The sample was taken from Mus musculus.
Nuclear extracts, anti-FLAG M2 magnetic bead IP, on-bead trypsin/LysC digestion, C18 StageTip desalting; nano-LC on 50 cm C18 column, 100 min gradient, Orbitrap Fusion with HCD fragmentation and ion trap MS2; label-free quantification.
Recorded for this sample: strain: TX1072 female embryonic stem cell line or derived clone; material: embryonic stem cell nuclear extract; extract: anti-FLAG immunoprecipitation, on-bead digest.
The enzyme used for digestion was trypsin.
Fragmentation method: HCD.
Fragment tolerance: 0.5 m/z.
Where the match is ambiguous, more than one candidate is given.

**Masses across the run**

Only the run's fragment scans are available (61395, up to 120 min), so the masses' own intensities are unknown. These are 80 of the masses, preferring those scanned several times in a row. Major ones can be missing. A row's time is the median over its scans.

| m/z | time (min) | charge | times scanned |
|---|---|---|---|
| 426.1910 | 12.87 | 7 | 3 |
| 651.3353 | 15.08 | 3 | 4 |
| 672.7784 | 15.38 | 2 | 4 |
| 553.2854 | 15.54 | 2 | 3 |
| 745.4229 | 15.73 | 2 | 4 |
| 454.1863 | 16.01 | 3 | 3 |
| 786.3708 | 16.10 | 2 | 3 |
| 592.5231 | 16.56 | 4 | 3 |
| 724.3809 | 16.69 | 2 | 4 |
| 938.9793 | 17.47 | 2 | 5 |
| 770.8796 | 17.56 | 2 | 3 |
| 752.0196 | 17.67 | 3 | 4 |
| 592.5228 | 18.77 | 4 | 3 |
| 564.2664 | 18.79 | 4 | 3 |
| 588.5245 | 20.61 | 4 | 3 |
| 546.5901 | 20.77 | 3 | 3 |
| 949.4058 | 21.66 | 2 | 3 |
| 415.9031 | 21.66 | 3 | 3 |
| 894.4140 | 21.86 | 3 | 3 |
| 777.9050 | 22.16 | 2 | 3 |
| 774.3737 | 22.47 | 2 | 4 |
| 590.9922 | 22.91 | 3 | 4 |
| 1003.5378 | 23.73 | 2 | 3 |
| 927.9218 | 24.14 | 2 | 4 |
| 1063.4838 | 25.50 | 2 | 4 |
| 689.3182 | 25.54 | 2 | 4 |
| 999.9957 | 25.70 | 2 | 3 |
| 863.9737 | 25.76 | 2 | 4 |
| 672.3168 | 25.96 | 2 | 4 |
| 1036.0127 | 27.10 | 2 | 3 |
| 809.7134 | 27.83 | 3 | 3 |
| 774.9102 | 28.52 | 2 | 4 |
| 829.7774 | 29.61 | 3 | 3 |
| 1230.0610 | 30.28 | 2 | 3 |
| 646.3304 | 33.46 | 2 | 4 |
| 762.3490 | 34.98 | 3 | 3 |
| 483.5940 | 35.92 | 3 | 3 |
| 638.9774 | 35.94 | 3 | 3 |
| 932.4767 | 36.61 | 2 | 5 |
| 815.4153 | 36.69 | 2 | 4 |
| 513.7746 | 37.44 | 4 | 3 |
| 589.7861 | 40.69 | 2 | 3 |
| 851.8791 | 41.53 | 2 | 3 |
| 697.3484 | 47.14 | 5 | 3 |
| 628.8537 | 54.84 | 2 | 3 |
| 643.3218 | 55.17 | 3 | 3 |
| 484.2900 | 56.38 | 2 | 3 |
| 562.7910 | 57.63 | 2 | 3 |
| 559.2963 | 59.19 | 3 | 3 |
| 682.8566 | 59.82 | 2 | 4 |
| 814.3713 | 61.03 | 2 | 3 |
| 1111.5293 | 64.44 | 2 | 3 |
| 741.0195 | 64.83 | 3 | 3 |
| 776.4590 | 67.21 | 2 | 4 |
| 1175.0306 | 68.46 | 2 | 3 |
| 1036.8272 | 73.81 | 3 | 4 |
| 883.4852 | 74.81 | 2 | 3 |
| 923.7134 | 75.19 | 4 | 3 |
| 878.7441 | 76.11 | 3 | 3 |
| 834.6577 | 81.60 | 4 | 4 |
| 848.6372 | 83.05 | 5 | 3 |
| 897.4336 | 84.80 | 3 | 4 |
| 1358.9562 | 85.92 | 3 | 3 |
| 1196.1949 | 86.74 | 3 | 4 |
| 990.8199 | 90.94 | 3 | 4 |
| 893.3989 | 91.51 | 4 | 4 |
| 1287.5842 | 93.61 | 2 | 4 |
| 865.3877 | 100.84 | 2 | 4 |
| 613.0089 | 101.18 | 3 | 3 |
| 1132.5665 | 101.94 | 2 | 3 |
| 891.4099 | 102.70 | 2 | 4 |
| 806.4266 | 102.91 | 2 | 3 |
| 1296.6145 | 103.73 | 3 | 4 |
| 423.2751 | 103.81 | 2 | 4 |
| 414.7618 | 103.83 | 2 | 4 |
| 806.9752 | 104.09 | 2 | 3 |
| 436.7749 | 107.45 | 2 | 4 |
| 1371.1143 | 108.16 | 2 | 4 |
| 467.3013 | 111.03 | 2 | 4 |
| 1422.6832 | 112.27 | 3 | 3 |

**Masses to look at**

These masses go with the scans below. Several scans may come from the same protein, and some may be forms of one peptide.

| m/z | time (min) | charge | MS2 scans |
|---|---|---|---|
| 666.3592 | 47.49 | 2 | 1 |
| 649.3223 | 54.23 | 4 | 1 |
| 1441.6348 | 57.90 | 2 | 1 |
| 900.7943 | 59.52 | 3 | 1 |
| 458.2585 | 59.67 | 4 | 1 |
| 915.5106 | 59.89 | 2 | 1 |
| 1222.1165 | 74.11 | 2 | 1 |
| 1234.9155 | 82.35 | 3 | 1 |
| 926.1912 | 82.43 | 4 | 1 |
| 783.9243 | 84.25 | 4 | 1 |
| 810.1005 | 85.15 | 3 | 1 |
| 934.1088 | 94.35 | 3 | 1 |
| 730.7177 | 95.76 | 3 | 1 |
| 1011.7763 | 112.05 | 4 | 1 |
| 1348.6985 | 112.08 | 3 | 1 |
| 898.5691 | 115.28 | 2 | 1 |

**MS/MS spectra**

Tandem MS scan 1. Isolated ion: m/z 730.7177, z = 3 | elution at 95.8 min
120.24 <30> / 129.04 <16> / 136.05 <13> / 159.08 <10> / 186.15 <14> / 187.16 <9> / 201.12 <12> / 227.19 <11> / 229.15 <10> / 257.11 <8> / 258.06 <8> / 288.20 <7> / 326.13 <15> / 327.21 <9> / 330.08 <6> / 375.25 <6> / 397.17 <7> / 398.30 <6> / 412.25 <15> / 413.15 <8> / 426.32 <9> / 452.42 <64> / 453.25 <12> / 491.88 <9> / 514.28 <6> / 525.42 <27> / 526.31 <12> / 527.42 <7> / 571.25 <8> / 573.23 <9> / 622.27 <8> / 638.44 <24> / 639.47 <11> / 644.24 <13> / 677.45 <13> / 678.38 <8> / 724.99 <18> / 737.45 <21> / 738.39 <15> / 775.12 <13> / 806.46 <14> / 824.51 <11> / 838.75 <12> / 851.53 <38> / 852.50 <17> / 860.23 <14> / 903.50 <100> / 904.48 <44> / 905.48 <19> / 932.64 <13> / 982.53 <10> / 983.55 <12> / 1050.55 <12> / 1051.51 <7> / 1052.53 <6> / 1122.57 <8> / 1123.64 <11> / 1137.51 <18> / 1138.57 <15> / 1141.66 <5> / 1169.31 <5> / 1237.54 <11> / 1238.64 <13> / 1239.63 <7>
Sequence: SPQVILVNMASFPECTAAAIK 0.98
Assignments:
120.24 <30> imm F / 129.04 <16> ? / 136.05 <13> ? / 159.08 <10> ? / 186.15 <14> ? / 187.16 <9> ? / 201.12 <12> ? / 227.19 <11> ? / 229.15 <10> ? / 257.11 <8> ? / 258.06 <8> ? / 288.20 <7> ? / 326.13 <15> ? / 327.21 <9> ? / 330.08 <6> ? / 375.25 <6> ? / 397.17 <7> ? / 398.30 <6> ? / 412.25 <15> b4 / 413.15 <8> ? / 426.32 <9> ? / 452.42 <64> y9^2 / 453.25 <12> ? / 491.88 <9> ? / 514.28 <6> ? / 525.42 <27> b5 / 526.31 <12> b5 13C / 527.42 <7> ? / 571.25 <8> ? / 573.23 <9> ? / 622.27 <8> ? / 638.44 <24> b6 / 639.47 <11> b6 13C / 644.24 <13> b12^2 / 677.45 <13> y7 / 678.38 <8> ? / 724.99 <18> prec-H2O^3 / 737.45 <21> b7 / 738.39 <15> ? / 775.12 <13> ? / 806.46 <14> y8 / 824.51 <11> y16-H2O^2 / 838.75 <12> ? / 851.53 <38> b8 / 852.50 <17> b8 13C / 860.23 <14> ? / 903.50 <100> y9 / 904.48 <44> y9 13C / 905.48 <19> ? / 932.64 <13> ? / 982.53 <10> b9 / 983.55 <12> ? / 1050.55 <12> y10 / 1051.51 <7> y10 13C / 1052.53 <6> ? / 1122.57 <8> ? / 1123.64 <11> b11-NH3 / 1137.51 <18> y11 / 1138.57 <15> y11 13C / 1141.66 <5> ? / 1169.31 <5> ? / 1237.54 <11> ? / 1238.64 <13> ? / 1239.63 <7> ?

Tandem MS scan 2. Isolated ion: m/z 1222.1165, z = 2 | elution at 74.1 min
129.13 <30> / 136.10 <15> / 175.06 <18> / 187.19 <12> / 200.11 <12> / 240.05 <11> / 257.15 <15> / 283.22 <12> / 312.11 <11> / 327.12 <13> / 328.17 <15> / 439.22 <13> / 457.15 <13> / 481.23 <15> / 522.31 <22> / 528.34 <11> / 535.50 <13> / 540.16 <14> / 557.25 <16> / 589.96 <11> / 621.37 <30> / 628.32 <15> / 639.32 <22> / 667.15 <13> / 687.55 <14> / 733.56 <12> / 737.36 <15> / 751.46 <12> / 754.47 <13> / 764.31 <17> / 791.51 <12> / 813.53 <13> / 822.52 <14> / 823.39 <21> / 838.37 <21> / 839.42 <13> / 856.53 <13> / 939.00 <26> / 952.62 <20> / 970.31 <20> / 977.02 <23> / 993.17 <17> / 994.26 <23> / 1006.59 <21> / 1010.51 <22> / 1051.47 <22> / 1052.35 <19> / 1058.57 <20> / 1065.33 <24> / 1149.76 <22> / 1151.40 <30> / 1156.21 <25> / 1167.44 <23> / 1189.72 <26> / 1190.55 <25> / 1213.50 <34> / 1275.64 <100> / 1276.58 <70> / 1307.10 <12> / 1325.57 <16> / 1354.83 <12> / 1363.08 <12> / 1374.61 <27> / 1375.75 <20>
Sequence: QQAQTVQADVVPINITGENFDR 0.99
Assignments:
129.13 <30> ? / 136.10 <15> ? / 175.06 <18> y1 / 187.19 <12> ? / 200.11 <12> ? / 240.05 <11> b2-NH3 / 257.15 <15> b2 / 283.22 <12> ? / 312.11 <11> ? / 327.12 <13> ? / 328.17 <15> b3 / 439.22 <13> b4-NH3 / 457.15 <13> ? / 481.23 <15> ? / 522.31 <22> ? / 528.34 <11> ? / 535.50 <13> ? / 540.16 <14> b5-NH3 / 557.25 <16> b5 / 589.96 <11> ? / 621.37 <30> ? / 628.32 <15> a6 / 639.32 <22> b6-NH3 / 667.15 <13> ? / 687.55 <14> ? / 733.56 <12> ? / 737.36 <15> y6 / 751.46 <12> ? / 754.47 <13> ? / 764.31 <17> ? / 791.51 <12> ? / 813.53 <13> ? / 822.52 <14> ? / 823.39 <21> ? / 838.37 <21> y7 or b8-NH3 / 839.42 <13> ? / 856.53 <13> ? / 939.00 <26> ? / 952.62 <20> ? / 970.31 <20> b9 / 977.02 <23> ? / 993.17 <17> ? / 994.26 <23> ? / 1006.59 <21> ? / 1010.51 <22> ? / 1051.47 <22> b10-H2O / 1052.35 <19> ? / 1058.57 <20> y19^2 / 1065.33 <24> y9 / 1149.76 <22> ? / 1151.40 <30> ? / 1156.21 <25> ? / 1167.44 <23> ? / 1189.72 <26> ? / 1190.55 <25> ? / 1213.50 <34> prec-H2O^2 / 1275.64 <100> y11 / 1276.58 <70> y11 13C / 1307.10 <12> ? / 1325.57 <16> ? / 1354.83 <12> ? / 1363.08 <12> ? / 1374.61 <27> y12 / 1375.75 <20> y12 13C

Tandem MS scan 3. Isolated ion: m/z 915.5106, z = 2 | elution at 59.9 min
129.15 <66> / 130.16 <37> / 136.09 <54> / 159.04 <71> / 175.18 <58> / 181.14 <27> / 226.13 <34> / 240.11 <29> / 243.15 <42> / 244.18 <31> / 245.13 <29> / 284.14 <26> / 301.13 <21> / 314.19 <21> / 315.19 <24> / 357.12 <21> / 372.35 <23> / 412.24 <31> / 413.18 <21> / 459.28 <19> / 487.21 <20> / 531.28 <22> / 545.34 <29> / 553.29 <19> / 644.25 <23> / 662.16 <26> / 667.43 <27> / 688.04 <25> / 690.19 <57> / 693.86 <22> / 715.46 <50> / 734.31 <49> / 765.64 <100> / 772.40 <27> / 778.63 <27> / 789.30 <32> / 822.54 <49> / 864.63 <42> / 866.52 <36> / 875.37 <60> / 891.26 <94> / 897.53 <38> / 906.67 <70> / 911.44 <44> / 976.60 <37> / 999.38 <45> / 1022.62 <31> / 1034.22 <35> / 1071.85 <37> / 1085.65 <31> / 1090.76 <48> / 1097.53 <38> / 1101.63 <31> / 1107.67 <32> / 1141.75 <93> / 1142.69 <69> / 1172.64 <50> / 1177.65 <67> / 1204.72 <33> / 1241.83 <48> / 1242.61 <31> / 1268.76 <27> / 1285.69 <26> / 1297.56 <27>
Sequence: SVNPFLADVDKLKLDR 0.99
Assignments:
129.15 <66> ? / 130.16 <37> ? / 136.09 <54> ? / 159.04 <71> a2 / 175.18 <58> y1 / 181.14 <27> ? / 226.13 <34> ? / 240.11 <29> ? / 243.15 <42> ? / 244.18 <31> ? / 245.13 <29> ? / 284.14 <26> b3-NH3 / 301.13 <21> b3 / 314.19 <21> ? / 315.19 <24> ? / 357.12 <21> ? / 372.35 <23> ? / 412.24 <31> ? / 413.18 <21> ? / 459.28 <19> ? / 487.21 <20> ? / 531.28 <22> y4 / 545.34 <29> b5 / 553.29 <19> ? / 644.25 <23> y5 / 662.16 <26> ? / 667.43 <27> ? / 688.04 <25> ? / 690.19 <57> ? / 693.86 <22> ? / 715.46 <50> ? / 734.31 <49> ? / 765.64 <100> y13^2 / 772.40 <27> y6 / 778.63 <27> ? / 789.30 <32> ? / 822.54 <49> y14^2 / 864.63 <42> ? / 866.52 <36> ? / 875.37 <60> ? / 891.26 <94> ? / 897.53 <38> ? / 906.67 <70> prec-H2O^2 / 911.44 <44> ? / 976.60 <37> ? / 999.38 <45> ? / 1022.62 <31> ? / 1034.22 <35> ? / 1071.85 <37> ? / 1085.65 <31> ? / 1090.76 <48> ? / 1097.53 <38> ? / 1101.63 <31> y9 / 1107.67 <32> ? / 1141.75 <93> ? / 1142.69 <69> ? / 1172.64 <50> y10 / 1177.65 <67> ? / 1204.72 <33> ? / 1241.83 <48> ? / 1242.61 <31> ? / 1268.76 <27> y11-NH3 / 1285.69 <26> y11 / 1297.56 <27> ?

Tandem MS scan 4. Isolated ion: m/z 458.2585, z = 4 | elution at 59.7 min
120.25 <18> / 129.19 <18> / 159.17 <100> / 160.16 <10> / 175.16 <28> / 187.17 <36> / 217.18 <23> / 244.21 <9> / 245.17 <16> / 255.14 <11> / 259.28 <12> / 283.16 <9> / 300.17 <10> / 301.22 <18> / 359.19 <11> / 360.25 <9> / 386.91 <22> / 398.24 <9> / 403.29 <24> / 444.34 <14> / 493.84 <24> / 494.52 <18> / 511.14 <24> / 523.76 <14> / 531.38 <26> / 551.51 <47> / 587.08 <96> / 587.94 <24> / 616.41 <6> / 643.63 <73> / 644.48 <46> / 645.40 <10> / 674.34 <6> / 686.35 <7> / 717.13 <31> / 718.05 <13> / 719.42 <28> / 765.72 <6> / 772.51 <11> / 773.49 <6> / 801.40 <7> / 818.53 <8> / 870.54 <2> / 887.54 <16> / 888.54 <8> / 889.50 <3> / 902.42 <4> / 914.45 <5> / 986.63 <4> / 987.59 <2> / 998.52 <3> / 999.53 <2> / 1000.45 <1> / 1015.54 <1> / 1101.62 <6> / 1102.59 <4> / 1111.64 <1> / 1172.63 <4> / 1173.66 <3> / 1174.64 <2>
Same neutral mass as scan 3, in a different charge state and at about the same time. Recurring here: that scan's b3, y1, y4, y5, y6, y9, y10 and y13^2.
Sequence: SVNPFLADVDKLKLDR 0.99
Assignments:
120.25 <18> imm F / 129.19 <18> ? / 159.17 <100> a2 / 160.16 <10> ? / 175.16 <28> y1 / 187.17 <36> b2 / 217.18 <23> ? / 244.21 <9> ? / 245.17 <16> ? / 255.14 <11> ? / 259.28 <12> ? / 283.16 <9> b3-H2O / 300.17 <10> ? / 301.22 <18> b3 / 359.19 <11> ? / 360.25 <9> ? / 386.91 <22> y6^2 / 398.24 <9> b4 / 403.29 <24> y3 / 444.34 <14> y7^2 / 493.84 <24> y8^2 / 494.52 <18> ? / 511.14 <24> ? / 523.76 <14> ? / 531.38 <26> y4 / 551.51 <47> y9^2 / 587.08 <96> y10^2 / 587.94 <24> ? / 616.41 <6> ? / 643.63 <73> y11^2 / 644.48 <46> y5 / 645.40 <10> y5 13C / 674.34 <6> ? / 686.35 <7> ? / 717.13 <31> y12^2 / 718.05 <13> ? / 719.42 <28> ? / 765.72 <6> y13^2 / 772.51 <11> y6 / 773.49 <6> y6 13C / 801.40 <7> ? / 818.53 <8> ? / 870.54 <2> y7-NH3 / 887.54 <16> y7 / 888.54 <8> y7 13C / 889.50 <3> ? / 902.42 <4> ? / 914.45 <5> ? / 986.63 <4> y8 / 987.59 <2> y8 13C / 998.52 <3> ? / 999.53 <2> ? / 1000.45 <1> ? / 1015.54 <1> ? / 1101.62 <6> y9 / 1102.59 <4> y9 13C / 1111.64 <1> ? / 1172.63 <4> y10 / 1173.66 <3> y10 13C / 1174.64 <2> ?

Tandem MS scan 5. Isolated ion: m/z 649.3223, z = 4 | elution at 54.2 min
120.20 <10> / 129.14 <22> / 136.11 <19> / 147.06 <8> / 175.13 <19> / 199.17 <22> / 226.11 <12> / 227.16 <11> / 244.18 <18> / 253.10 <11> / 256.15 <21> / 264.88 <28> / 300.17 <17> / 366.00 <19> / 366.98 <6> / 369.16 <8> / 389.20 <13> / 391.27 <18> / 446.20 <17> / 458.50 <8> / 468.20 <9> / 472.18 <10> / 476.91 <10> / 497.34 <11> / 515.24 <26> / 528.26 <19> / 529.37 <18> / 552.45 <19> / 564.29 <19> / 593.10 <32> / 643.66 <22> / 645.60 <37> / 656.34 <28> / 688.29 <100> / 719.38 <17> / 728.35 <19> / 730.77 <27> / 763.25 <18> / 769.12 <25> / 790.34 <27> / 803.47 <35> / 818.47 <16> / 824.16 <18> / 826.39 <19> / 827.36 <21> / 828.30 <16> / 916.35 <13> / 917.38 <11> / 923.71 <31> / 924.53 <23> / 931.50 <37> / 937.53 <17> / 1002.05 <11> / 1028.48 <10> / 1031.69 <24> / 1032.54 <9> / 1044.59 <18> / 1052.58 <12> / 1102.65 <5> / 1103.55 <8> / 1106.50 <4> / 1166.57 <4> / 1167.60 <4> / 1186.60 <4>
Sequence: ILDHLTMIDNKNESELEAHLCR 0.99
Assignments:
120.20 <10> ? / 129.14 <22> ? / 136.11 <19> ? / 147.06 <8> ? / 175.13 <19> y1 / 199.17 <22> a2 / 226.11 <12> ? / 227.16 <11> ? / 244.18 <18> ? / 253.10 <11> ? / 256.15 <21> ? / 264.88 <28> y4^2 / 300.17 <17> y5^2 / 366.00 <19> ? / 366.98 <6> ? / 369.16 <8> ? / 389.20 <13> ? / 391.27 <18> y3 / 446.20 <17> ? / 458.50 <8> ? / 468.20 <9> ? / 472.18 <10> ? / 476.91 <10> ? / 497.34 <11> ? / 515.24 <26> y13^3 / 528.26 <19> y4 / 529.37 <18> ? / 552.45 <19> ? / 564.29 <19> ? / 593.10 <32> ? / 643.66 <22> ? / 645.60 <37> ? / 656.34 <28> ? / 688.29 <100> ? / 719.38 <17> ? / 728.35 <19> y6 / 730.77 <27> ? / 763.25 <18> ? / 769.12 <25> ? / 790.34 <27> y20^3 / 803.47 <35> ? / 818.47 <16> ? / 824.16 <18> ? / 826.39 <19> ? / 827.36 <21> ? / 828.30 <16> ? / 916.35 <13> ? / 917.38 <11> ? / 923.71 <31> ? / 924.53 <23> ? / 931.50 <37> ? / 937.53 <17> b8 / 1002.05 <11> y17^2 / 1028.48 <10> ? / 1031.69 <24> ? / 1032.54 <9> ? / 1044.59 <18> ? / 1052.58 <12> b9 / 1102.65 <5> b19^2 / 1103.55 <8> ? / 1106.50 <4> ? / 1166.57 <4> b10 / 1167.60 <4> ? / 1186.60 <4> y10

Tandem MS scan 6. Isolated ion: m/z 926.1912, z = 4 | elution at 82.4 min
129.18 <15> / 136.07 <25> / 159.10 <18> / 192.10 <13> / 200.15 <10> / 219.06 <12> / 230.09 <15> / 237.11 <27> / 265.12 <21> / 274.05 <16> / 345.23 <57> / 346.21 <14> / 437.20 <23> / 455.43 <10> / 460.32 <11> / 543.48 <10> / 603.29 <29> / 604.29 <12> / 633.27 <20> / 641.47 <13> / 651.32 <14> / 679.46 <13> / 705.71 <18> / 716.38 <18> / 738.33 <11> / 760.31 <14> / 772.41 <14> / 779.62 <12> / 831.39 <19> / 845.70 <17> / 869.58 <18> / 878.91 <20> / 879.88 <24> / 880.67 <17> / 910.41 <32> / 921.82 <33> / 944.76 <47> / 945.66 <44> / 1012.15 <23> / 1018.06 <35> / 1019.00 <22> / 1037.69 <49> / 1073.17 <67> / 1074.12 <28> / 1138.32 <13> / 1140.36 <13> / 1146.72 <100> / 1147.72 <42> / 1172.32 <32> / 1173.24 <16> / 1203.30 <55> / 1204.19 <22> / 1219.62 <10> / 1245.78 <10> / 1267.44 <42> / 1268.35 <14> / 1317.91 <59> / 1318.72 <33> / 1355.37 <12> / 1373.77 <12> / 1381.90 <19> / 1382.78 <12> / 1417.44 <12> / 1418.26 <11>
Sequence: YTGDTISMAQTQLFAWEAYDKGSEVHLQADPTK 0.99
Assignments:
129.18 <15> y1-H2O / 136.07 <25> imm Y / 159.10 <18> imm W / 192.10 <13> ? / 200.15 <10> ? / 219.06 <12> ? / 230.09 <15> y2-H2O / 237.11 <27> a2 / 265.12 <21> b2 / 274.05 <16> ? / 345.23 <57> y3 / 346.21 <14> ? / 437.20 <23> b4 / 455.43 <10> y8^2 / 460.32 <11> y4 / 543.48 <10> ? / 603.29 <29> ? / 604.29 <12> ? / 633.27 <20> b6-H2O / 641.47 <13> y12^2 or y6-H2O / 651.32 <14> b6 / 679.46 <13> ? / 705.71 <18> ? / 716.38 <18> ? / 738.33 <11> b7 / 760.31 <14> ? / 772.41 <14> y7 / 779.62 <12> ? / 831.39 <19> ? / 845.70 <17> ? / 869.58 <18> b8 / 878.91 <20> y23^3 / 879.88 <24> y16^2 / 880.67 <17> ? / 910.41 <32> ? / 921.82 <33> ? / 944.76 <47> y17^2 / 945.66 <44> ? / 1012.15 <23> ? / 1018.06 <35> y27^3 / 1019.00 <22> ? / 1037.69 <49> y18^2 / 1073.17 <67> y19^2 / 1074.12 <28> ? / 1138.32 <13> ? / 1140.36 <13> ? / 1146.72 <100> y20^2 or y31^3 / 1147.72 <42> ? / 1172.32 <32> ? / 1173.24 <16> ? / 1203.30 <55> y21^2 / 1204.19 <22> ? / 1219.62 <10> ? / 1245.78 <10> ? / 1267.44 <42> y22^2 / 1268.35 <14> ? / 1317.91 <59> y23^2 / 1318.72 <33> ? / 1355.37 <12> ? / 1373.77 <12> ? / 1381.90 <19> y24^2 / 1382.78 <12> ? / 1417.44 <12> y25^2 / 1418.26 <11> ?

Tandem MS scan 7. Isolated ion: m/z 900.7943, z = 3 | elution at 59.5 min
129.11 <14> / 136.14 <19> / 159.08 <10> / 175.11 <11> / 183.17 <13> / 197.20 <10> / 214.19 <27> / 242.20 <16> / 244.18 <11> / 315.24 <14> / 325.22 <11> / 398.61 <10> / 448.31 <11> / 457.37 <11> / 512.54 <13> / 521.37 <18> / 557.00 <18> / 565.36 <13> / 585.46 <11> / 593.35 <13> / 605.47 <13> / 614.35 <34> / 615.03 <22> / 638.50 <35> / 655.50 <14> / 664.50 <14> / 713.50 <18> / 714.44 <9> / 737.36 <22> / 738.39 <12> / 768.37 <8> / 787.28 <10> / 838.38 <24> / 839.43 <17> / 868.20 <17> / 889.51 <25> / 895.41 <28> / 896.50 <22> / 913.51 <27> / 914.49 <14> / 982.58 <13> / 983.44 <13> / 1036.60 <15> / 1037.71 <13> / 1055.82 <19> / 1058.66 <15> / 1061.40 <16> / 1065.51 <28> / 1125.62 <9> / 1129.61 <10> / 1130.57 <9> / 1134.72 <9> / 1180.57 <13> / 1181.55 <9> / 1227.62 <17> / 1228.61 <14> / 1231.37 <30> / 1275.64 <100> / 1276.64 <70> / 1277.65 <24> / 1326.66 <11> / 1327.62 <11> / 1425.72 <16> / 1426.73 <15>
Compared with scan 2, the neutral mass is about 257.14 Da heavier. Recurring here: scan 2's y1, y6, y9, y11 and y19^2. Moved by the same mass: that scan's b3 to 585.46 (b5 here), b9 to 1227.62 (b11 here).
Sequence: TRQQAQTVQADVVPINITGENFDR 0.99
Assignments:
129.11 <14> ? / 136.14 <19> ? / 159.08 <10> ? / 175.11 <11> y1 / 183.17 <13> ? / 197.20 <10> ? / 214.19 <27> ? / 242.20 <16> ? / 244.18 <11> ? / 315.24 <14> ? / 325.22 <11> ? / 398.61 <10> ? / 448.31 <11> ? / 457.37 <11> b8^2 / 512.54 <13> ? / 521.37 <18> b9^2 / 557.00 <18> b10^2 / 565.36 <13> ? / 585.46 <11> b5 / 593.35 <13> ? / 605.47 <13> ? / 614.35 <34> b11^2 / 615.03 <22> ? / 638.50 <35> y11^2 / 655.50 <14> ? / 664.50 <14> ? / 713.50 <18> b13^2 or b6 / 714.44 <9> ? / 737.36 <22> y6 / 738.39 <12> y6 13C / 768.37 <8> ? / 787.28 <10> ? / 838.38 <24> y7 / 839.43 <17> ? / 868.20 <17> ? / 889.51 <25> ? / 895.41 <28> ? / 896.50 <22> ? / 913.51 <27> b8 / 914.49 <14> b8 13C / 982.58 <13> b18^2 / 983.44 <13> ? / 1036.60 <15> ? / 1037.71 <13> ? / 1055.82 <19> ? / 1058.66 <15> y19^2 / 1061.40 <16> ? / 1065.51 <28> y9 / 1125.62 <9> ? / 1129.61 <10> ? / 1130.57 <9> ? / 1134.72 <9> ? / 1180.57 <13> ? / 1181.55 <9> ? / 1227.62 <17> b11 / 1228.61 <14> b11 13C / 1231.37 <30> ? / 1275.64 <100> y11 / 1276.64 <70> y11 13C / 1277.65 <24> ? / 1326.66 <11> b12 / 1327.62 <11> b12 13C / 1425.72 <16> b13 / 1426.73 <15> b13 13C

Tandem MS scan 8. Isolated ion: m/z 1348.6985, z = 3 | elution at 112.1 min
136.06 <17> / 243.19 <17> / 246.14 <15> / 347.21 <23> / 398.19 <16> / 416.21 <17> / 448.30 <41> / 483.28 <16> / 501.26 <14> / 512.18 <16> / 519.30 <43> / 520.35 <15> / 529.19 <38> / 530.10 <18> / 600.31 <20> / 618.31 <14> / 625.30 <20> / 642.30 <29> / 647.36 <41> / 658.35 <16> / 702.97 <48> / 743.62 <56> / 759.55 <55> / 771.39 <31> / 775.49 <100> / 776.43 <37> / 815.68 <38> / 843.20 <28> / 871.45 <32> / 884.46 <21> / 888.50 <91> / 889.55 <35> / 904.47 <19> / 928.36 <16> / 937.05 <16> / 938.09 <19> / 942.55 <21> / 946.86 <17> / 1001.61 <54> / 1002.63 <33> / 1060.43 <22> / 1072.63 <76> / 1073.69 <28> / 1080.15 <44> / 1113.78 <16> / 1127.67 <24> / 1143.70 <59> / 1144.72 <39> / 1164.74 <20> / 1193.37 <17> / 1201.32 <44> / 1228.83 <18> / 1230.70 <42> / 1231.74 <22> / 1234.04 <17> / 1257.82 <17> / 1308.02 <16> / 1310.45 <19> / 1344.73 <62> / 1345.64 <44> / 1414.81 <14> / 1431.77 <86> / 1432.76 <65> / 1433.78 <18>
Sequence: TGVACSVSQAQKDELILEGNDIELVSNSAALIQQATTVK 0.98
Assignments:
136.06 <17> ? / 243.19 <17> ? / 246.14 <15> y2 / 347.21 <23> y3 / 398.19 <16> ? / 416.21 <17> ? / 448.30 <41> y4 / 483.28 <16> ? / 501.26 <14> ? / 512.18 <16> ? / 519.30 <43> y5 / 520.35 <15> y5 13C / 529.19 <38> ? / 530.10 <18> ? / 600.31 <20> b7-H2O / 618.31 <14> b7 / 625.30 <20> ? / 642.30 <29> ? / 647.36 <41> y6 / 658.35 <16> ? / 702.97 <48> b14^2 / 743.62 <56> ? / 759.55 <55> b15^2 / 771.39 <31> ? / 775.49 <100> y7 / 776.43 <37> y7 13C / 815.68 <38> ? / 843.20 <28> ? / 871.45 <32> y8-NH3 / 884.46 <21> ? / 888.50 <91> y8 / 889.55 <35> y8 13C / 904.47 <19> b10 / 928.36 <16> ? / 937.05 <16> b18^2 / 938.09 <19> ? / 942.55 <21> ? / 946.86 <17> ? / 1001.61 <54> y9 / 1002.63 <33> y9 13C / 1060.43 <22> ? / 1072.63 <76> y10 / 1073.69 <28> y10 13C / 1080.15 <44> b21^2 / 1113.78 <16> ? / 1127.67 <24> b22-H2O^2 / 1143.70 <59> y11 / 1144.72 <39> y11 13C / 1164.74 <20> ? / 1193.37 <17> ? / 1201.32 <44> b23^2 / 1228.83 <18> ? / 1230.70 <42> y12 / 1231.74 <22> y12 13C / 1234.04 <17> ? / 1257.82 <17> b24^2 / 1308.02 <16> ? / 1310.45 <19> ? / 1344.73 <62> y13 / 1345.64 <44> y13 13C / 1414.81 <14> y14-NH3 / 1431.77 <86> y14 / 1432.76 <65> y14 13C / 1433.78 <18> ?

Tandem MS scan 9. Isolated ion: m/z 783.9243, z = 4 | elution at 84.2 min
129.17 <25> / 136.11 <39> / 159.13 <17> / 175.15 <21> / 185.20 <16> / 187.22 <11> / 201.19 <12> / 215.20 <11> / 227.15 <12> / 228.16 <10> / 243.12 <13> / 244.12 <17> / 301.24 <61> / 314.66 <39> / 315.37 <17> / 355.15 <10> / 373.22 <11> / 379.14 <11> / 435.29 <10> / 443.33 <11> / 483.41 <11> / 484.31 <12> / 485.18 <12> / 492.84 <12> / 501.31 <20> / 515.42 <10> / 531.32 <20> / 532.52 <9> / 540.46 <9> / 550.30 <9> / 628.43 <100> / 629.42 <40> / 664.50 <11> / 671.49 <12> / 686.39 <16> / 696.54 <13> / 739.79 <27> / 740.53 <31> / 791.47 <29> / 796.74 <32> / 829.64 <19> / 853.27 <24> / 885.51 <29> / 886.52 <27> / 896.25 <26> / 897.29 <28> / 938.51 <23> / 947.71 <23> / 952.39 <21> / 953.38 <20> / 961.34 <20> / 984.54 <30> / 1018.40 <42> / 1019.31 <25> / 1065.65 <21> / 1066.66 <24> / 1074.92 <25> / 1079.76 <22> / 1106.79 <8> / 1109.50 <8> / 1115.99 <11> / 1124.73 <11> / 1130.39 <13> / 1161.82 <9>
Sequence: KNNQTNGQVLN[+0.9840]ESLIASLQHSLQLSLPGK 0.60; or KNNQTNGQVLNESLIASLQ[+0.9840]HSLQLSLPGK 0.20; or KNNQTNGQVLNESLIASLQHSLQLSLPGK as its M+1 isotope 0.05
Assignments, taking the likeliest candidate:
129.17 <25> y1-H2O / 136.11 <39> ? / 159.13 <17> ? / 175.15 <21> ? / 185.20 <16> ? / 187.22 <11> y2-NH3 / 201.19 <12> ? / 215.20 <11> a2 / 227.15 <12> ? / 228.16 <10> ? / 243.12 <13> b2 / 244.12 <17> ? / 301.24 <61> y3 / 314.66 <39> ? / 315.37 <17> ? / 355.15 <10> ? / 373.22 <11> ? / 379.14 <11> ? / 435.29 <10> ? / 443.33 <11> b8^2 / 483.41 <11> y5-H2O / 484.31 <12> ? / 485.18 <12> ? / 492.84 <12> b9^2 / 501.31 <20> y5 / 515.42 <10> ? / 531.32 <20> ? / 532.52 <9> ? / 540.46 <9> y10^2 or b10-H2O^2 / 550.30 <9> ? / 628.43 <100> ? / 629.42 <40> ? / 664.50 <11> ? / 671.49 <12> b12^2 / 686.39 <16> ? / 696.54 <13> ? / 739.79 <27> ? / 740.53 <31> ? / 791.47 <29> ? / 796.74 <32> y15^2 / 829.64 <19> ? / 853.27 <24> y16^2 / 885.51 <29> b8 / 886.52 <27> ? / 896.25 <26> ? / 897.29 <28> ? / 938.51 <23> ? / 947.71 <23> ? / 952.39 <21> ? / 953.38 <20> ? / 961.34 <20> y18^2 / 984.54 <30> b9 / 1018.40 <42> y19^2 / 1019.31 <25> ? / 1065.65 <21> ? / 1066.66 <24> ? / 1074.92 <25> ? / 1079.76 <22> y10 / 1106.79 <8> ? / 1109.50 <8> ? / 1115.99 <11> ? / 1124.73 <11> y21^2 / 1130.39 <13> ? / 1161.82 <9> ?

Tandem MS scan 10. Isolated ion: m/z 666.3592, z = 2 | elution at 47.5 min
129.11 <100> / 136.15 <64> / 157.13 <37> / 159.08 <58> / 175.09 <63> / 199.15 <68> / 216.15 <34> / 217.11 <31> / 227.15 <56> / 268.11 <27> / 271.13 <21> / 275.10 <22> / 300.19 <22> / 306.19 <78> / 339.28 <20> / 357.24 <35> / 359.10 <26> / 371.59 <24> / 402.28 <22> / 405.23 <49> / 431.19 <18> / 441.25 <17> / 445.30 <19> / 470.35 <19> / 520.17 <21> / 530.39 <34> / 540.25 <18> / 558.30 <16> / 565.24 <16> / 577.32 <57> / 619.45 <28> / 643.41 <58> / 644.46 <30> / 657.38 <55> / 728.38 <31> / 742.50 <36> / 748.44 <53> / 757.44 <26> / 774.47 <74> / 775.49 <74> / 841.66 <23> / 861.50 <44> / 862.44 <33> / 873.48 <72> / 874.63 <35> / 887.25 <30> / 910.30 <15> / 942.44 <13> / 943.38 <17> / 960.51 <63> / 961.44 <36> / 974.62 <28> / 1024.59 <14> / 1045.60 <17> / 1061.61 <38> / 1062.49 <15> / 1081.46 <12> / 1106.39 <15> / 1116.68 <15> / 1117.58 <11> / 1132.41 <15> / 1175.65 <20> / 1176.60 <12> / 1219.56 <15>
Sequence: GVNTSVMLQNLR 0.99
Assignments:
129.11 <100> a2 / 136.15 <64> ? / 157.13 <37> b2 / 159.08 <58> ? / 175.09 <63> y1 / 199.15 <68> ? / 216.15 <34> ? / 217.11 <31> ? / 227.15 <56> ? / 268.11 <27> ? / 271.13 <21> b3 / 275.10 <22> ? / 300.19 <22> ? / 306.19 <78> ? / 339.28 <20> ? / 357.24 <35> ? / 359.10 <26> ? / 371.59 <24> ? / 402.28 <22> y3 / 405.23 <49> ? / 431.19 <18> a5 / 441.25 <17> b5-H2O / 445.30 <19> ? / 470.35 <19> ? / 520.17 <21> ? / 530.39 <34> y4 / 540.25 <18> b6-H2O / 558.30 <16> b6 / 565.24 <16> ? / 577.32 <57> ? / 619.45 <28> ? / 643.41 <58> y5 / 644.46 <30> y5 13C / 657.38 <55> prec-H2O^2 / 728.38 <31> ? / 742.50 <36> ? / 748.44 <53> ? / 757.44 <26> y6-NH3 / 774.47 <74> y6 / 775.49 <74> ? / 841.66 <23> ? / 861.50 <44> ? / 862.44 <33> ? / 873.48 <72> y7 / 874.63 <35> y7 13C / 887.25 <30> ? / 910.30 <15> ? / 942.44 <13> ? / 943.38 <17> ? / 960.51 <63> y8 / 961.44 <36> y8 13C / 974.62 <28> ? / 1024.59 <14> ? / 1045.60 <17> ? / 1061.61 <38> y9 / 1062.49 <15> y9 13C / 1081.46 <12> ? / 1106.39 <15> ? / 1116.68 <15> ? / 1117.58 <11> ? / 1132.41 <15> ? / 1175.65 <20> y10 / 1176.60 <12> y10 13C / 1219.56 <15> ?

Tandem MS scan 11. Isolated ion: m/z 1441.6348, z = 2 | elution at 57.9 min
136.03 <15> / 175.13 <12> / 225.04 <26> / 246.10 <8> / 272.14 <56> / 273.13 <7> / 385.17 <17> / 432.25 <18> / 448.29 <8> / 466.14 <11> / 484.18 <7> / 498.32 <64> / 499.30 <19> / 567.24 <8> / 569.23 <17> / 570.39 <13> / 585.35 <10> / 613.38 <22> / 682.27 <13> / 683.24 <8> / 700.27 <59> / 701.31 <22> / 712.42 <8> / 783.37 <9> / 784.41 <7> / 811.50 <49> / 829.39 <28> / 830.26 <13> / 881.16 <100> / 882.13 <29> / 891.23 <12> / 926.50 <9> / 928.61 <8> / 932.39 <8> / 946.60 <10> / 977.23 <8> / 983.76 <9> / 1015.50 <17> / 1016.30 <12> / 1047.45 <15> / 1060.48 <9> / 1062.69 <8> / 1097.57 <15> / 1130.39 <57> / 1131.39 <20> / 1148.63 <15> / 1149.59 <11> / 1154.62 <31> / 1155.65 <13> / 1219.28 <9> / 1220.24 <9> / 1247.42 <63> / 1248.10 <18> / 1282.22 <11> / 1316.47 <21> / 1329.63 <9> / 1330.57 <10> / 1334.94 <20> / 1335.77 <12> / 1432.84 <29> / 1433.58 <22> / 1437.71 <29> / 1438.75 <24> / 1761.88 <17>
Sequence: HSTSATDEGEDGEEPGEGGNDVVDLLPR 0.99
Assignments:
136.03 <15> ? / 175.13 <12> y1 / 225.04 <26> b2 / 246.10 <8> ? / 272.14 <56> y2 / 273.13 <7> ? / 385.17 <17> y3 or a4 / 432.25 <18> ? / 448.29 <8> ? / 466.14 <11> b5-H2O / 484.18 <7> b5 / 498.32 <64> y4 / 499.30 <19> y4 13C / 567.24 <8> b6-H2O / 569.23 <17> ? / 570.39 <13> ? / 585.35 <10> b6 / 613.38 <22> y5 / 682.27 <13> b7-H2O / 683.24 <8> ? / 700.27 <59> b7 / 701.31 <22> b7 13C / 712.42 <8> y6 / 783.37 <9> ? / 784.41 <7> ? / 811.50 <49> y7 / 829.39 <28> b8 / 830.26 <13> b8 13C / 881.16 <100> ? / 882.13 <29> ? / 891.23 <12> ? / 926.50 <9> y8 / 928.61 <8> ? / 932.39 <8> ? / 946.60 <10> ? / 977.23 <8> ? / 983.76 <9> ? / 1015.50 <17> b10 / 1016.30 <12> b10 13C / 1047.45 <15> ? / 1060.48 <9> ? / 1062.69 <8> ? / 1097.57 <15> y10 / 1130.39 <57> b11 / 1131.39 <20> b11 13C / 1148.63 <15> ? / 1149.59 <11> ? / 1154.62 <31> y11 / 1155.65 <13> y11 13C / 1219.28 <9> ? / 1220.24 <9> ? / 1247.42 <63> ? / 1248.10 <18> ? / 1282.22 <11> ? / 1316.47 <21> b13 / 1329.63 <9> y26^2 / 1330.57 <10> ? / 1334.94 <20> ? / 1335.77 <12> ? / 1432.84 <29> prec-H2O^2 / 1433.58 <22> prec-NH3^2 / 1437.71 <29> y14 / 1438.75 <24> y14 13C / 1761.88 <17> ?

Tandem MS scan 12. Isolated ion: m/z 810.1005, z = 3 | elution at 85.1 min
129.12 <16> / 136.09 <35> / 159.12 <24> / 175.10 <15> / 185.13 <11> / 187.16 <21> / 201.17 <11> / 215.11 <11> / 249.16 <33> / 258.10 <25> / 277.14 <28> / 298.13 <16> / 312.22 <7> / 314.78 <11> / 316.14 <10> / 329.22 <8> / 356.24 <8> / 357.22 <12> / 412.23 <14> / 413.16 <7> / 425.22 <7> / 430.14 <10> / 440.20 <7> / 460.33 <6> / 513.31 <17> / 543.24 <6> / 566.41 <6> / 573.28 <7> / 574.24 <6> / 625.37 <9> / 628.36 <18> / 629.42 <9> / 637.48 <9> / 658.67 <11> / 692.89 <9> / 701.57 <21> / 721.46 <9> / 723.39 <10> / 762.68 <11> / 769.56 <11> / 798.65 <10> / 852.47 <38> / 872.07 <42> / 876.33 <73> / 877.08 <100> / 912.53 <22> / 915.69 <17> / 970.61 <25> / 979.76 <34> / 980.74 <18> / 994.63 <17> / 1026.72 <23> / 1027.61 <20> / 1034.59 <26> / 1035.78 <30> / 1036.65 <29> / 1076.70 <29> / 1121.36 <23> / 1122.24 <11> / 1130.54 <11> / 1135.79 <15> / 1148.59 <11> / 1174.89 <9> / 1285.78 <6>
Sequence: SVAVLELICDVHNPGQDLVIHR as its M+1 isotope 0.99
Assignments:
129.12 <16> ? / 136.09 <35> ? / 159.12 <24> a2 / 175.10 <15> y1 / 185.13 <11> ? / 187.16 <21> b2 / 201.17 <11> ? / 215.11 <11> ? / 249.16 <33> ? / 258.10 <25> b3 / 277.14 <28> ? / 298.13 <16> ? / 312.22 <7> y2 / 314.78 <11> ? / 316.14 <10> ? / 329.22 <8> a4 / 356.24 <8> ? / 357.22 <12> b4 / 412.23 <14> ? / 413.16 <7> ? / 425.22 <7> y3 / 430.14 <10> ? / 440.20 <7> ? / 460.33 <6> ? / 513.31 <17> ? / 543.24 <6> ? / 566.41 <6> ? / 573.28 <7> ? / 574.24 <6> ? / 625.37 <9> ? / 628.36 <18> ? / 629.42 <9> ? / 637.48 <9> y5 / 658.67 <11> ? / 692.89 <9> y12^2 / 701.57 <21> ? / 721.46 <9> ? / 723.39 <10> ? / 762.68 <11> ? / 769.56 <11> ? / 798.65 <10> ? / 852.47 <38> ? / 872.07 <42> ? / 876.33 <73> ? / 877.08 <100> ? / 912.53 <22> ? / 915.69 <17> ? / 970.61 <25> y17-H2O^2 / 979.76 <34> y17^2 / 980.74 <18> ? / 994.63 <17> ? / 1026.72 <23> ? / 1027.61 <20> ? / 1034.59 <26> y9 / 1035.78 <30> ? / 1036.65 <29> ? / 1076.70 <29> y19-H2O^2 / 1121.36 <23> y20^2 / 1122.24 <11> ? / 1130.54 <11> y10-H2O / 1135.79 <15> ? / 1148.59 <11> y10 / 1174.89 <9> ? / 1285.78 <6> y11

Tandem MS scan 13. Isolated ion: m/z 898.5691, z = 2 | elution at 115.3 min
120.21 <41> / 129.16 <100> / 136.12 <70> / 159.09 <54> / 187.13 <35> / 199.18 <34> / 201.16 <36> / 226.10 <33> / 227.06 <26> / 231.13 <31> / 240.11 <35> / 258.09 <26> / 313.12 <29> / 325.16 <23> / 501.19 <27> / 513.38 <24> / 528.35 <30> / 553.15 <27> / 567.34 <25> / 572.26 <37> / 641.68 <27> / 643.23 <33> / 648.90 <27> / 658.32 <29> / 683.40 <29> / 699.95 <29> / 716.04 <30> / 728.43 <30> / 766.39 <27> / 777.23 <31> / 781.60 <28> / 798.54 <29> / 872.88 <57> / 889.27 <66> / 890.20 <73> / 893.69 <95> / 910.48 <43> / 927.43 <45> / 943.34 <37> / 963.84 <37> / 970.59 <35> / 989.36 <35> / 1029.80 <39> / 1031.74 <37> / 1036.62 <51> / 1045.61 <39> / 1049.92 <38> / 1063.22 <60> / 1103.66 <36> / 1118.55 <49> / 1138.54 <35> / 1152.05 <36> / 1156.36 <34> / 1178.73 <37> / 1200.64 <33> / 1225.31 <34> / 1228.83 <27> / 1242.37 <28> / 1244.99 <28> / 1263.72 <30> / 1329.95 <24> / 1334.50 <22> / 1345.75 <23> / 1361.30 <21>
Sequence: no reliable match

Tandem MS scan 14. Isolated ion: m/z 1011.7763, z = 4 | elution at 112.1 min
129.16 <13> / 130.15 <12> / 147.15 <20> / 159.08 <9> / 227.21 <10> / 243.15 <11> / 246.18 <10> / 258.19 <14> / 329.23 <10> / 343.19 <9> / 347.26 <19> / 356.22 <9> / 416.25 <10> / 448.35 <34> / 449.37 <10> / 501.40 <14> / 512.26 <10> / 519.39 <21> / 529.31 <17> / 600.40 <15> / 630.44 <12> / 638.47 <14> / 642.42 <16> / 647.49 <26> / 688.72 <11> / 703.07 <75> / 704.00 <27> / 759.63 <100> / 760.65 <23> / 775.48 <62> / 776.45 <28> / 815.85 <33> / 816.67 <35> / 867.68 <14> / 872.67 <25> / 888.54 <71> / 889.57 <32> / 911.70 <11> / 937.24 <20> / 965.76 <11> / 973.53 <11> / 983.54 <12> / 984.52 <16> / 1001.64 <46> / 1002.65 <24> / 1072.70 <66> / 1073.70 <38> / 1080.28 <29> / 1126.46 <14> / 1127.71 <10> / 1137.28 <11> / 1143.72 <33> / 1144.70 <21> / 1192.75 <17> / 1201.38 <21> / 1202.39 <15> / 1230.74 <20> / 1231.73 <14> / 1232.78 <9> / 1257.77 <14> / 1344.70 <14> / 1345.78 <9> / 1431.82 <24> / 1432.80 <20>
Same neutral mass as scan 8, in a different charge state and at about the same time. The peaks in common include that scan's y7, y8, y9, y10, y11, y12, y13 and y14.
Sequence: TGVACSVSQAQKDELILEGNDIELVSNSAALIQQATTVK 0.99
Assignments:
129.16 <13> y1-H2O / 130.15 <12> ? / 147.15 <20> y1 / 159.08 <9> b2 / 227.21 <10> ? / 243.15 <11> ? / 246.18 <10> y2 / 258.19 <14> b3 / 329.23 <10> b4 / 343.19 <9> ? / 347.26 <19> y3 / 356.22 <9> ? / 416.25 <10> ? / 448.35 <34> y4 / 449.37 <10> y4 13C / 501.40 <14> ? / 512.26 <10> ? / 519.39 <21> y5 / 529.31 <17> ? / 600.40 <15> b7-H2O / 630.44 <12> y6-NH3 / 638.47 <14> b13^2 / 642.42 <16> ? / 647.49 <26> y6 / 688.72 <11> ? / 703.07 <75> b14^2 / 704.00 <27> ? / 759.63 <100> b15^2 / 760.65 <23> ? / 775.48 <62> y7 / 776.45 <28> y7 13C / 815.85 <33> b16^2 / 816.67 <35> ? / 867.68 <14> ? / 872.67 <25> b17^2 / 888.54 <71> y8 / 889.57 <32> y8 13C / 911.70 <11> ? / 937.24 <20> b18^2 / 965.76 <11> b19^2 / 973.53 <11> ? / 983.54 <12> ? / 984.52 <16> ? / 1001.64 <46> y9 / 1002.65 <24> y9 13C / 1072.70 <66> y10 / 1073.70 <38> y10 13C / 1080.28 <29> b21^2 / 1126.46 <14> ? / 1127.71 <10> ? / 1137.28 <11> ? / 1143.72 <33> y11 / 1144.70 <21> y11 13C / 1192.75 <17> ? / 1201.38 <21> b23^2 / 1202.39 <15> ? / 1230.74 <20> y12 / 1231.73 <14> y12 13C / 1232.78 <9> ? / 1257.77 <14> b24^2 / 1344.70 <14> y13 / 1345.78 <9> y13 13C / 1431.82 <24> y14 / 1432.80 <20> y14 13C

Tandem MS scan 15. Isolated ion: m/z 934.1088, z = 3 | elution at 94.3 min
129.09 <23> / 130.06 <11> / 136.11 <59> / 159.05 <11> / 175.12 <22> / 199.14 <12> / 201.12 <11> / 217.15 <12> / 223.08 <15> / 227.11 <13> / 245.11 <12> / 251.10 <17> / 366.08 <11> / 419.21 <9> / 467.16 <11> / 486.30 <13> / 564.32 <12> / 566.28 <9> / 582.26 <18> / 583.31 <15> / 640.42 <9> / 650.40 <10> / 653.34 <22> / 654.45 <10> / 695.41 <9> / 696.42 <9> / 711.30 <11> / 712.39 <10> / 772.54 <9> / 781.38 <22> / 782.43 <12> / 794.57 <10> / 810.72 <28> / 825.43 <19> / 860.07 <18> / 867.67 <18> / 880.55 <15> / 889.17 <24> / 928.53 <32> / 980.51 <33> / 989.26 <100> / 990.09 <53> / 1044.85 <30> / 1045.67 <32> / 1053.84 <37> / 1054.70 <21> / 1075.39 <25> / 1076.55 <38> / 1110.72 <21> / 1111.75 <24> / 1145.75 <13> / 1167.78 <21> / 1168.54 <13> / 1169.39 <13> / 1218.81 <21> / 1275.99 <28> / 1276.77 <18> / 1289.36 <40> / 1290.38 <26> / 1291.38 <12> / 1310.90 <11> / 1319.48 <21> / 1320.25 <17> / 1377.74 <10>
Sequence: YSDTDIEPFLKNSSQFFQSYVER 0.99
Assignments:
129.09 <23> ? / 130.06 <11> ? / 136.11 <59> imm Y / 159.05 <11> ? / 175.12 <22> y1 / 199.14 <12> ? / 201.12 <11> ? / 217.15 <12> ? / 223.08 <15> a2 / 227.11 <13> ? / 245.11 <12> ? / 251.10 <17> b2 / 366.08 <11> b3 / 419.21 <9> ? / 467.16 <11> b4 / 486.30 <13> ? / 564.32 <12> ? / 566.28 <9> y4 / 582.26 <18> b5 / 583.31 <15> ? / 640.42 <9> ? / 650.40 <10> ? / 653.34 <22> y5 / 654.45 <10> y5 13C / 695.41 <9> b6 / 696.42 <9> ? / 711.30 <11> ? / 712.39 <10> ? / 772.54 <9> ? / 781.38 <22> y6 / 782.43 <12> y6 13C / 794.57 <10> ? / 810.72 <28> y13^2 / 825.43 <19> ? / 860.07 <18> ? / 867.67 <18> ? / 880.55 <15> ? / 889.17 <24> ? / 928.53 <32> y7 / 980.51 <33> ? / 989.26 <100> y16^2 / 990.09 <53> ? / 1044.85 <30> ? / 1045.67 <32> ? / 1053.84 <37> y17^2 / 1054.70 <21> ? / 1075.39 <25> y8 / 1076.55 <38> ? / 1110.72 <21> ? / 1111.75 <24> ? / 1145.75 <13> ? / 1167.78 <21> y19^2 / 1168.54 <13> ? / 1169.39 <13> ? / 1218.81 <21> ? / 1275.99 <28> y21^2 / 1276.77 <18> ? / 1289.36 <40> ? / 1290.38 <26> ? / 1291.38 <12> ? / 1310.90 <11> ? / 1319.48 <21> y22^2 / 1320.25 <17> ? / 1377.74 <10> y11

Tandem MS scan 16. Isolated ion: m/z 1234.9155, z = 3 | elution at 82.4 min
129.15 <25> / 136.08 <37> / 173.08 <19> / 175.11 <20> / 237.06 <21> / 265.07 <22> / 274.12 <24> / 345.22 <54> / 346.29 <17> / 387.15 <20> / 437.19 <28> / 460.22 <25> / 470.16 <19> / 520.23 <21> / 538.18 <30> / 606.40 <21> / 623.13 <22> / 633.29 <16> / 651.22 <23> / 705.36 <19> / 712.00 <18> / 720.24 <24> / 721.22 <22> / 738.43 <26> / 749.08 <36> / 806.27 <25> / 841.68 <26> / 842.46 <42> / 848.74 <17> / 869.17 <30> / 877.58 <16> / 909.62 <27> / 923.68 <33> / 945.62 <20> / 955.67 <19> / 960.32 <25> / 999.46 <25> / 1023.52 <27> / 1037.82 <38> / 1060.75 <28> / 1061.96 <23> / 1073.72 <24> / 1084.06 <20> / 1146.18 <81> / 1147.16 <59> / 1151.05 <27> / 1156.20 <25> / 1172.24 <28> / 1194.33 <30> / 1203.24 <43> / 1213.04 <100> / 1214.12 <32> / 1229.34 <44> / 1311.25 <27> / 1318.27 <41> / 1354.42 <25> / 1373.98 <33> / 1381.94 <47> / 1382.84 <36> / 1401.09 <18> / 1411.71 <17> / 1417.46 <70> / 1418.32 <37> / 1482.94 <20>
Against scan 6, this peptide measures about 0.99 Da heavier. Recurring here: scan 6's b8, y3, y4, y18^2, y21^2, y23^2, y24^2 and y25^2.
Sequence: YTGDTISMAQTQ[+0.9840]LFAWEAYDKGSEVHLQADPTK 0.70; or YTGDTISMAQ[+0.9840]TQLFAWEAYDKGSEVHLQADPTK 0.10; or another sequence or form 0.20
Assignments, taking the likeliest candidate:
129.15 <25> y1-H2O / 136.08 <37> imm Y / 173.08 <19> y3^2 / 175.11 <20> ? / 237.06 <21> a2 / 265.07 <22> b2 / 274.12 <24> ? / 345.22 <54> y3 / 346.29 <17> ? / 387.15 <20> ? / 437.19 <28> b4 / 460.22 <25> y4 / 470.16 <19> ? / 520.23 <21> b5-H2O / 538.18 <30> b5 / 606.40 <21> ? / 623.13 <22> ? / 633.29 <16> b6-H2O / 651.22 <23> b6 / 705.36 <19> y13^2 / 712.00 <18> ? / 720.24 <24> b7-H2O / 721.22 <22> ? / 738.43 <26> b7 / 749.08 <36> ? / 806.27 <25> ? / 841.68 <26> ? / 842.46 <42> ? / 848.74 <17> ? / 869.17 <30> b8 / 877.58 <16> ? / 909.62 <27> y8 / 923.68 <33> ? / 945.62 <20> y25^3 / 955.67 <19> ? / 960.32 <25> ? / 999.46 <25> b18-H2O^2 / 1023.52 <27> ? / 1037.82 <38> y18^2 / 1060.75 <28> ? / 1061.96 <23> ? / 1073.72 <24> ? / 1084.06 <20> ? / 1146.18 <81> ? / 1147.16 <59> ? / 1151.05 <27> ? / 1156.20 <25> ? / 1172.24 <28> ? / 1194.33 <30> ? / 1203.24 <43> y21^2 / 1213.04 <100> ? / 1214.12 <32> ? / 1229.34 <44> prec-H2O^3 / 1311.25 <27> ? / 1318.27 <41> y23^2 / 1354.42 <25> ? / 1373.98 <33> ? / 1381.94 <47> y24^2 / 1382.84 <36> ? / 1401.09 <18> ? / 1411.71 <17> b13 / 1417.46 <70> y25^2 / 1418.32 <37> ? / 1482.94 <20> ?

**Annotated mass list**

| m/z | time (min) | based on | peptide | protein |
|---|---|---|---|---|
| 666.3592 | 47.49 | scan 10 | GVNTSVMLQNLR | Spag5 |
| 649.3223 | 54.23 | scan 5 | ILDHLTMIDNKNESELEAHLCR | Ckap5 |
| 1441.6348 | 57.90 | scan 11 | HSTSATDEGEDGEEPGEGGNDVVDLLPR | Ckap5 |
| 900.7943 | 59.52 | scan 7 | TRQQAQTVQADVVPINITGENFDR | a variant or close relative of Nhsl1 |
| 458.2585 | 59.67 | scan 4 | SVNPFLADVDKLKLDR | Ckap5 |
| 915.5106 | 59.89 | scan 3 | SVNPFLADVDKLKLDR | Ckap5 |
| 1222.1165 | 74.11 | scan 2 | QQAQTVQADVVPINITGENFDR | a variant or close relative of Nhsl1 |
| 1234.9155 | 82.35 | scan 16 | YTGDTISMAQTQ[+0.9840]LFAWEAYDKGSEVHLQADPTK (uncertain) | Slu7, if the peptide is right |
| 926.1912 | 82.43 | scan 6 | YTGDTISMAQTQLFAWEAYDKGSEVHLQADPTK | Slu7 |
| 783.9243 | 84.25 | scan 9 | KNNQTNGQVLN[+0.9840]ESLIASLQHSLQLSLPGK (modification uncertain) | Nhsl1 |
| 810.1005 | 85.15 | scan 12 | SVAVLELICDVHNPGQDLVIHR as its M+1 isotope | Gtf3c4 |
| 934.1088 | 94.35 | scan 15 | YSDTDIEPFLKNSSQFFQSYVER | Ckap5 |
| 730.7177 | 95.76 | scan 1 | SPQVILVNMASFPECTAAAIK | Mrrf |
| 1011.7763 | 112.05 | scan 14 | TGVACSVSQAQKDELILEGNDIELVSNSAALIQQATTVK | Rpl9 |
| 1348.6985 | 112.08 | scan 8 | TGVACSVSQAQKDELILEGNDIELVSNSAALIQQATTVK | Rpl9 |
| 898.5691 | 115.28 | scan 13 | unlabelled | - |

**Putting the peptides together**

- Scans 2, 7 and 9: 3 peptides of NHS-like protein 1 (Nhsl1, Q8CAF4) or of its close relatives.
- Scans 3, 4, 5, 11 and 15: 4 peptides of Cytoskeleton-associated protein 5 (Ckap5, A2AGT5). These scans cover residues 474-489, 827-854, 1775-1796 and 1860-1882 of its 2032 residues.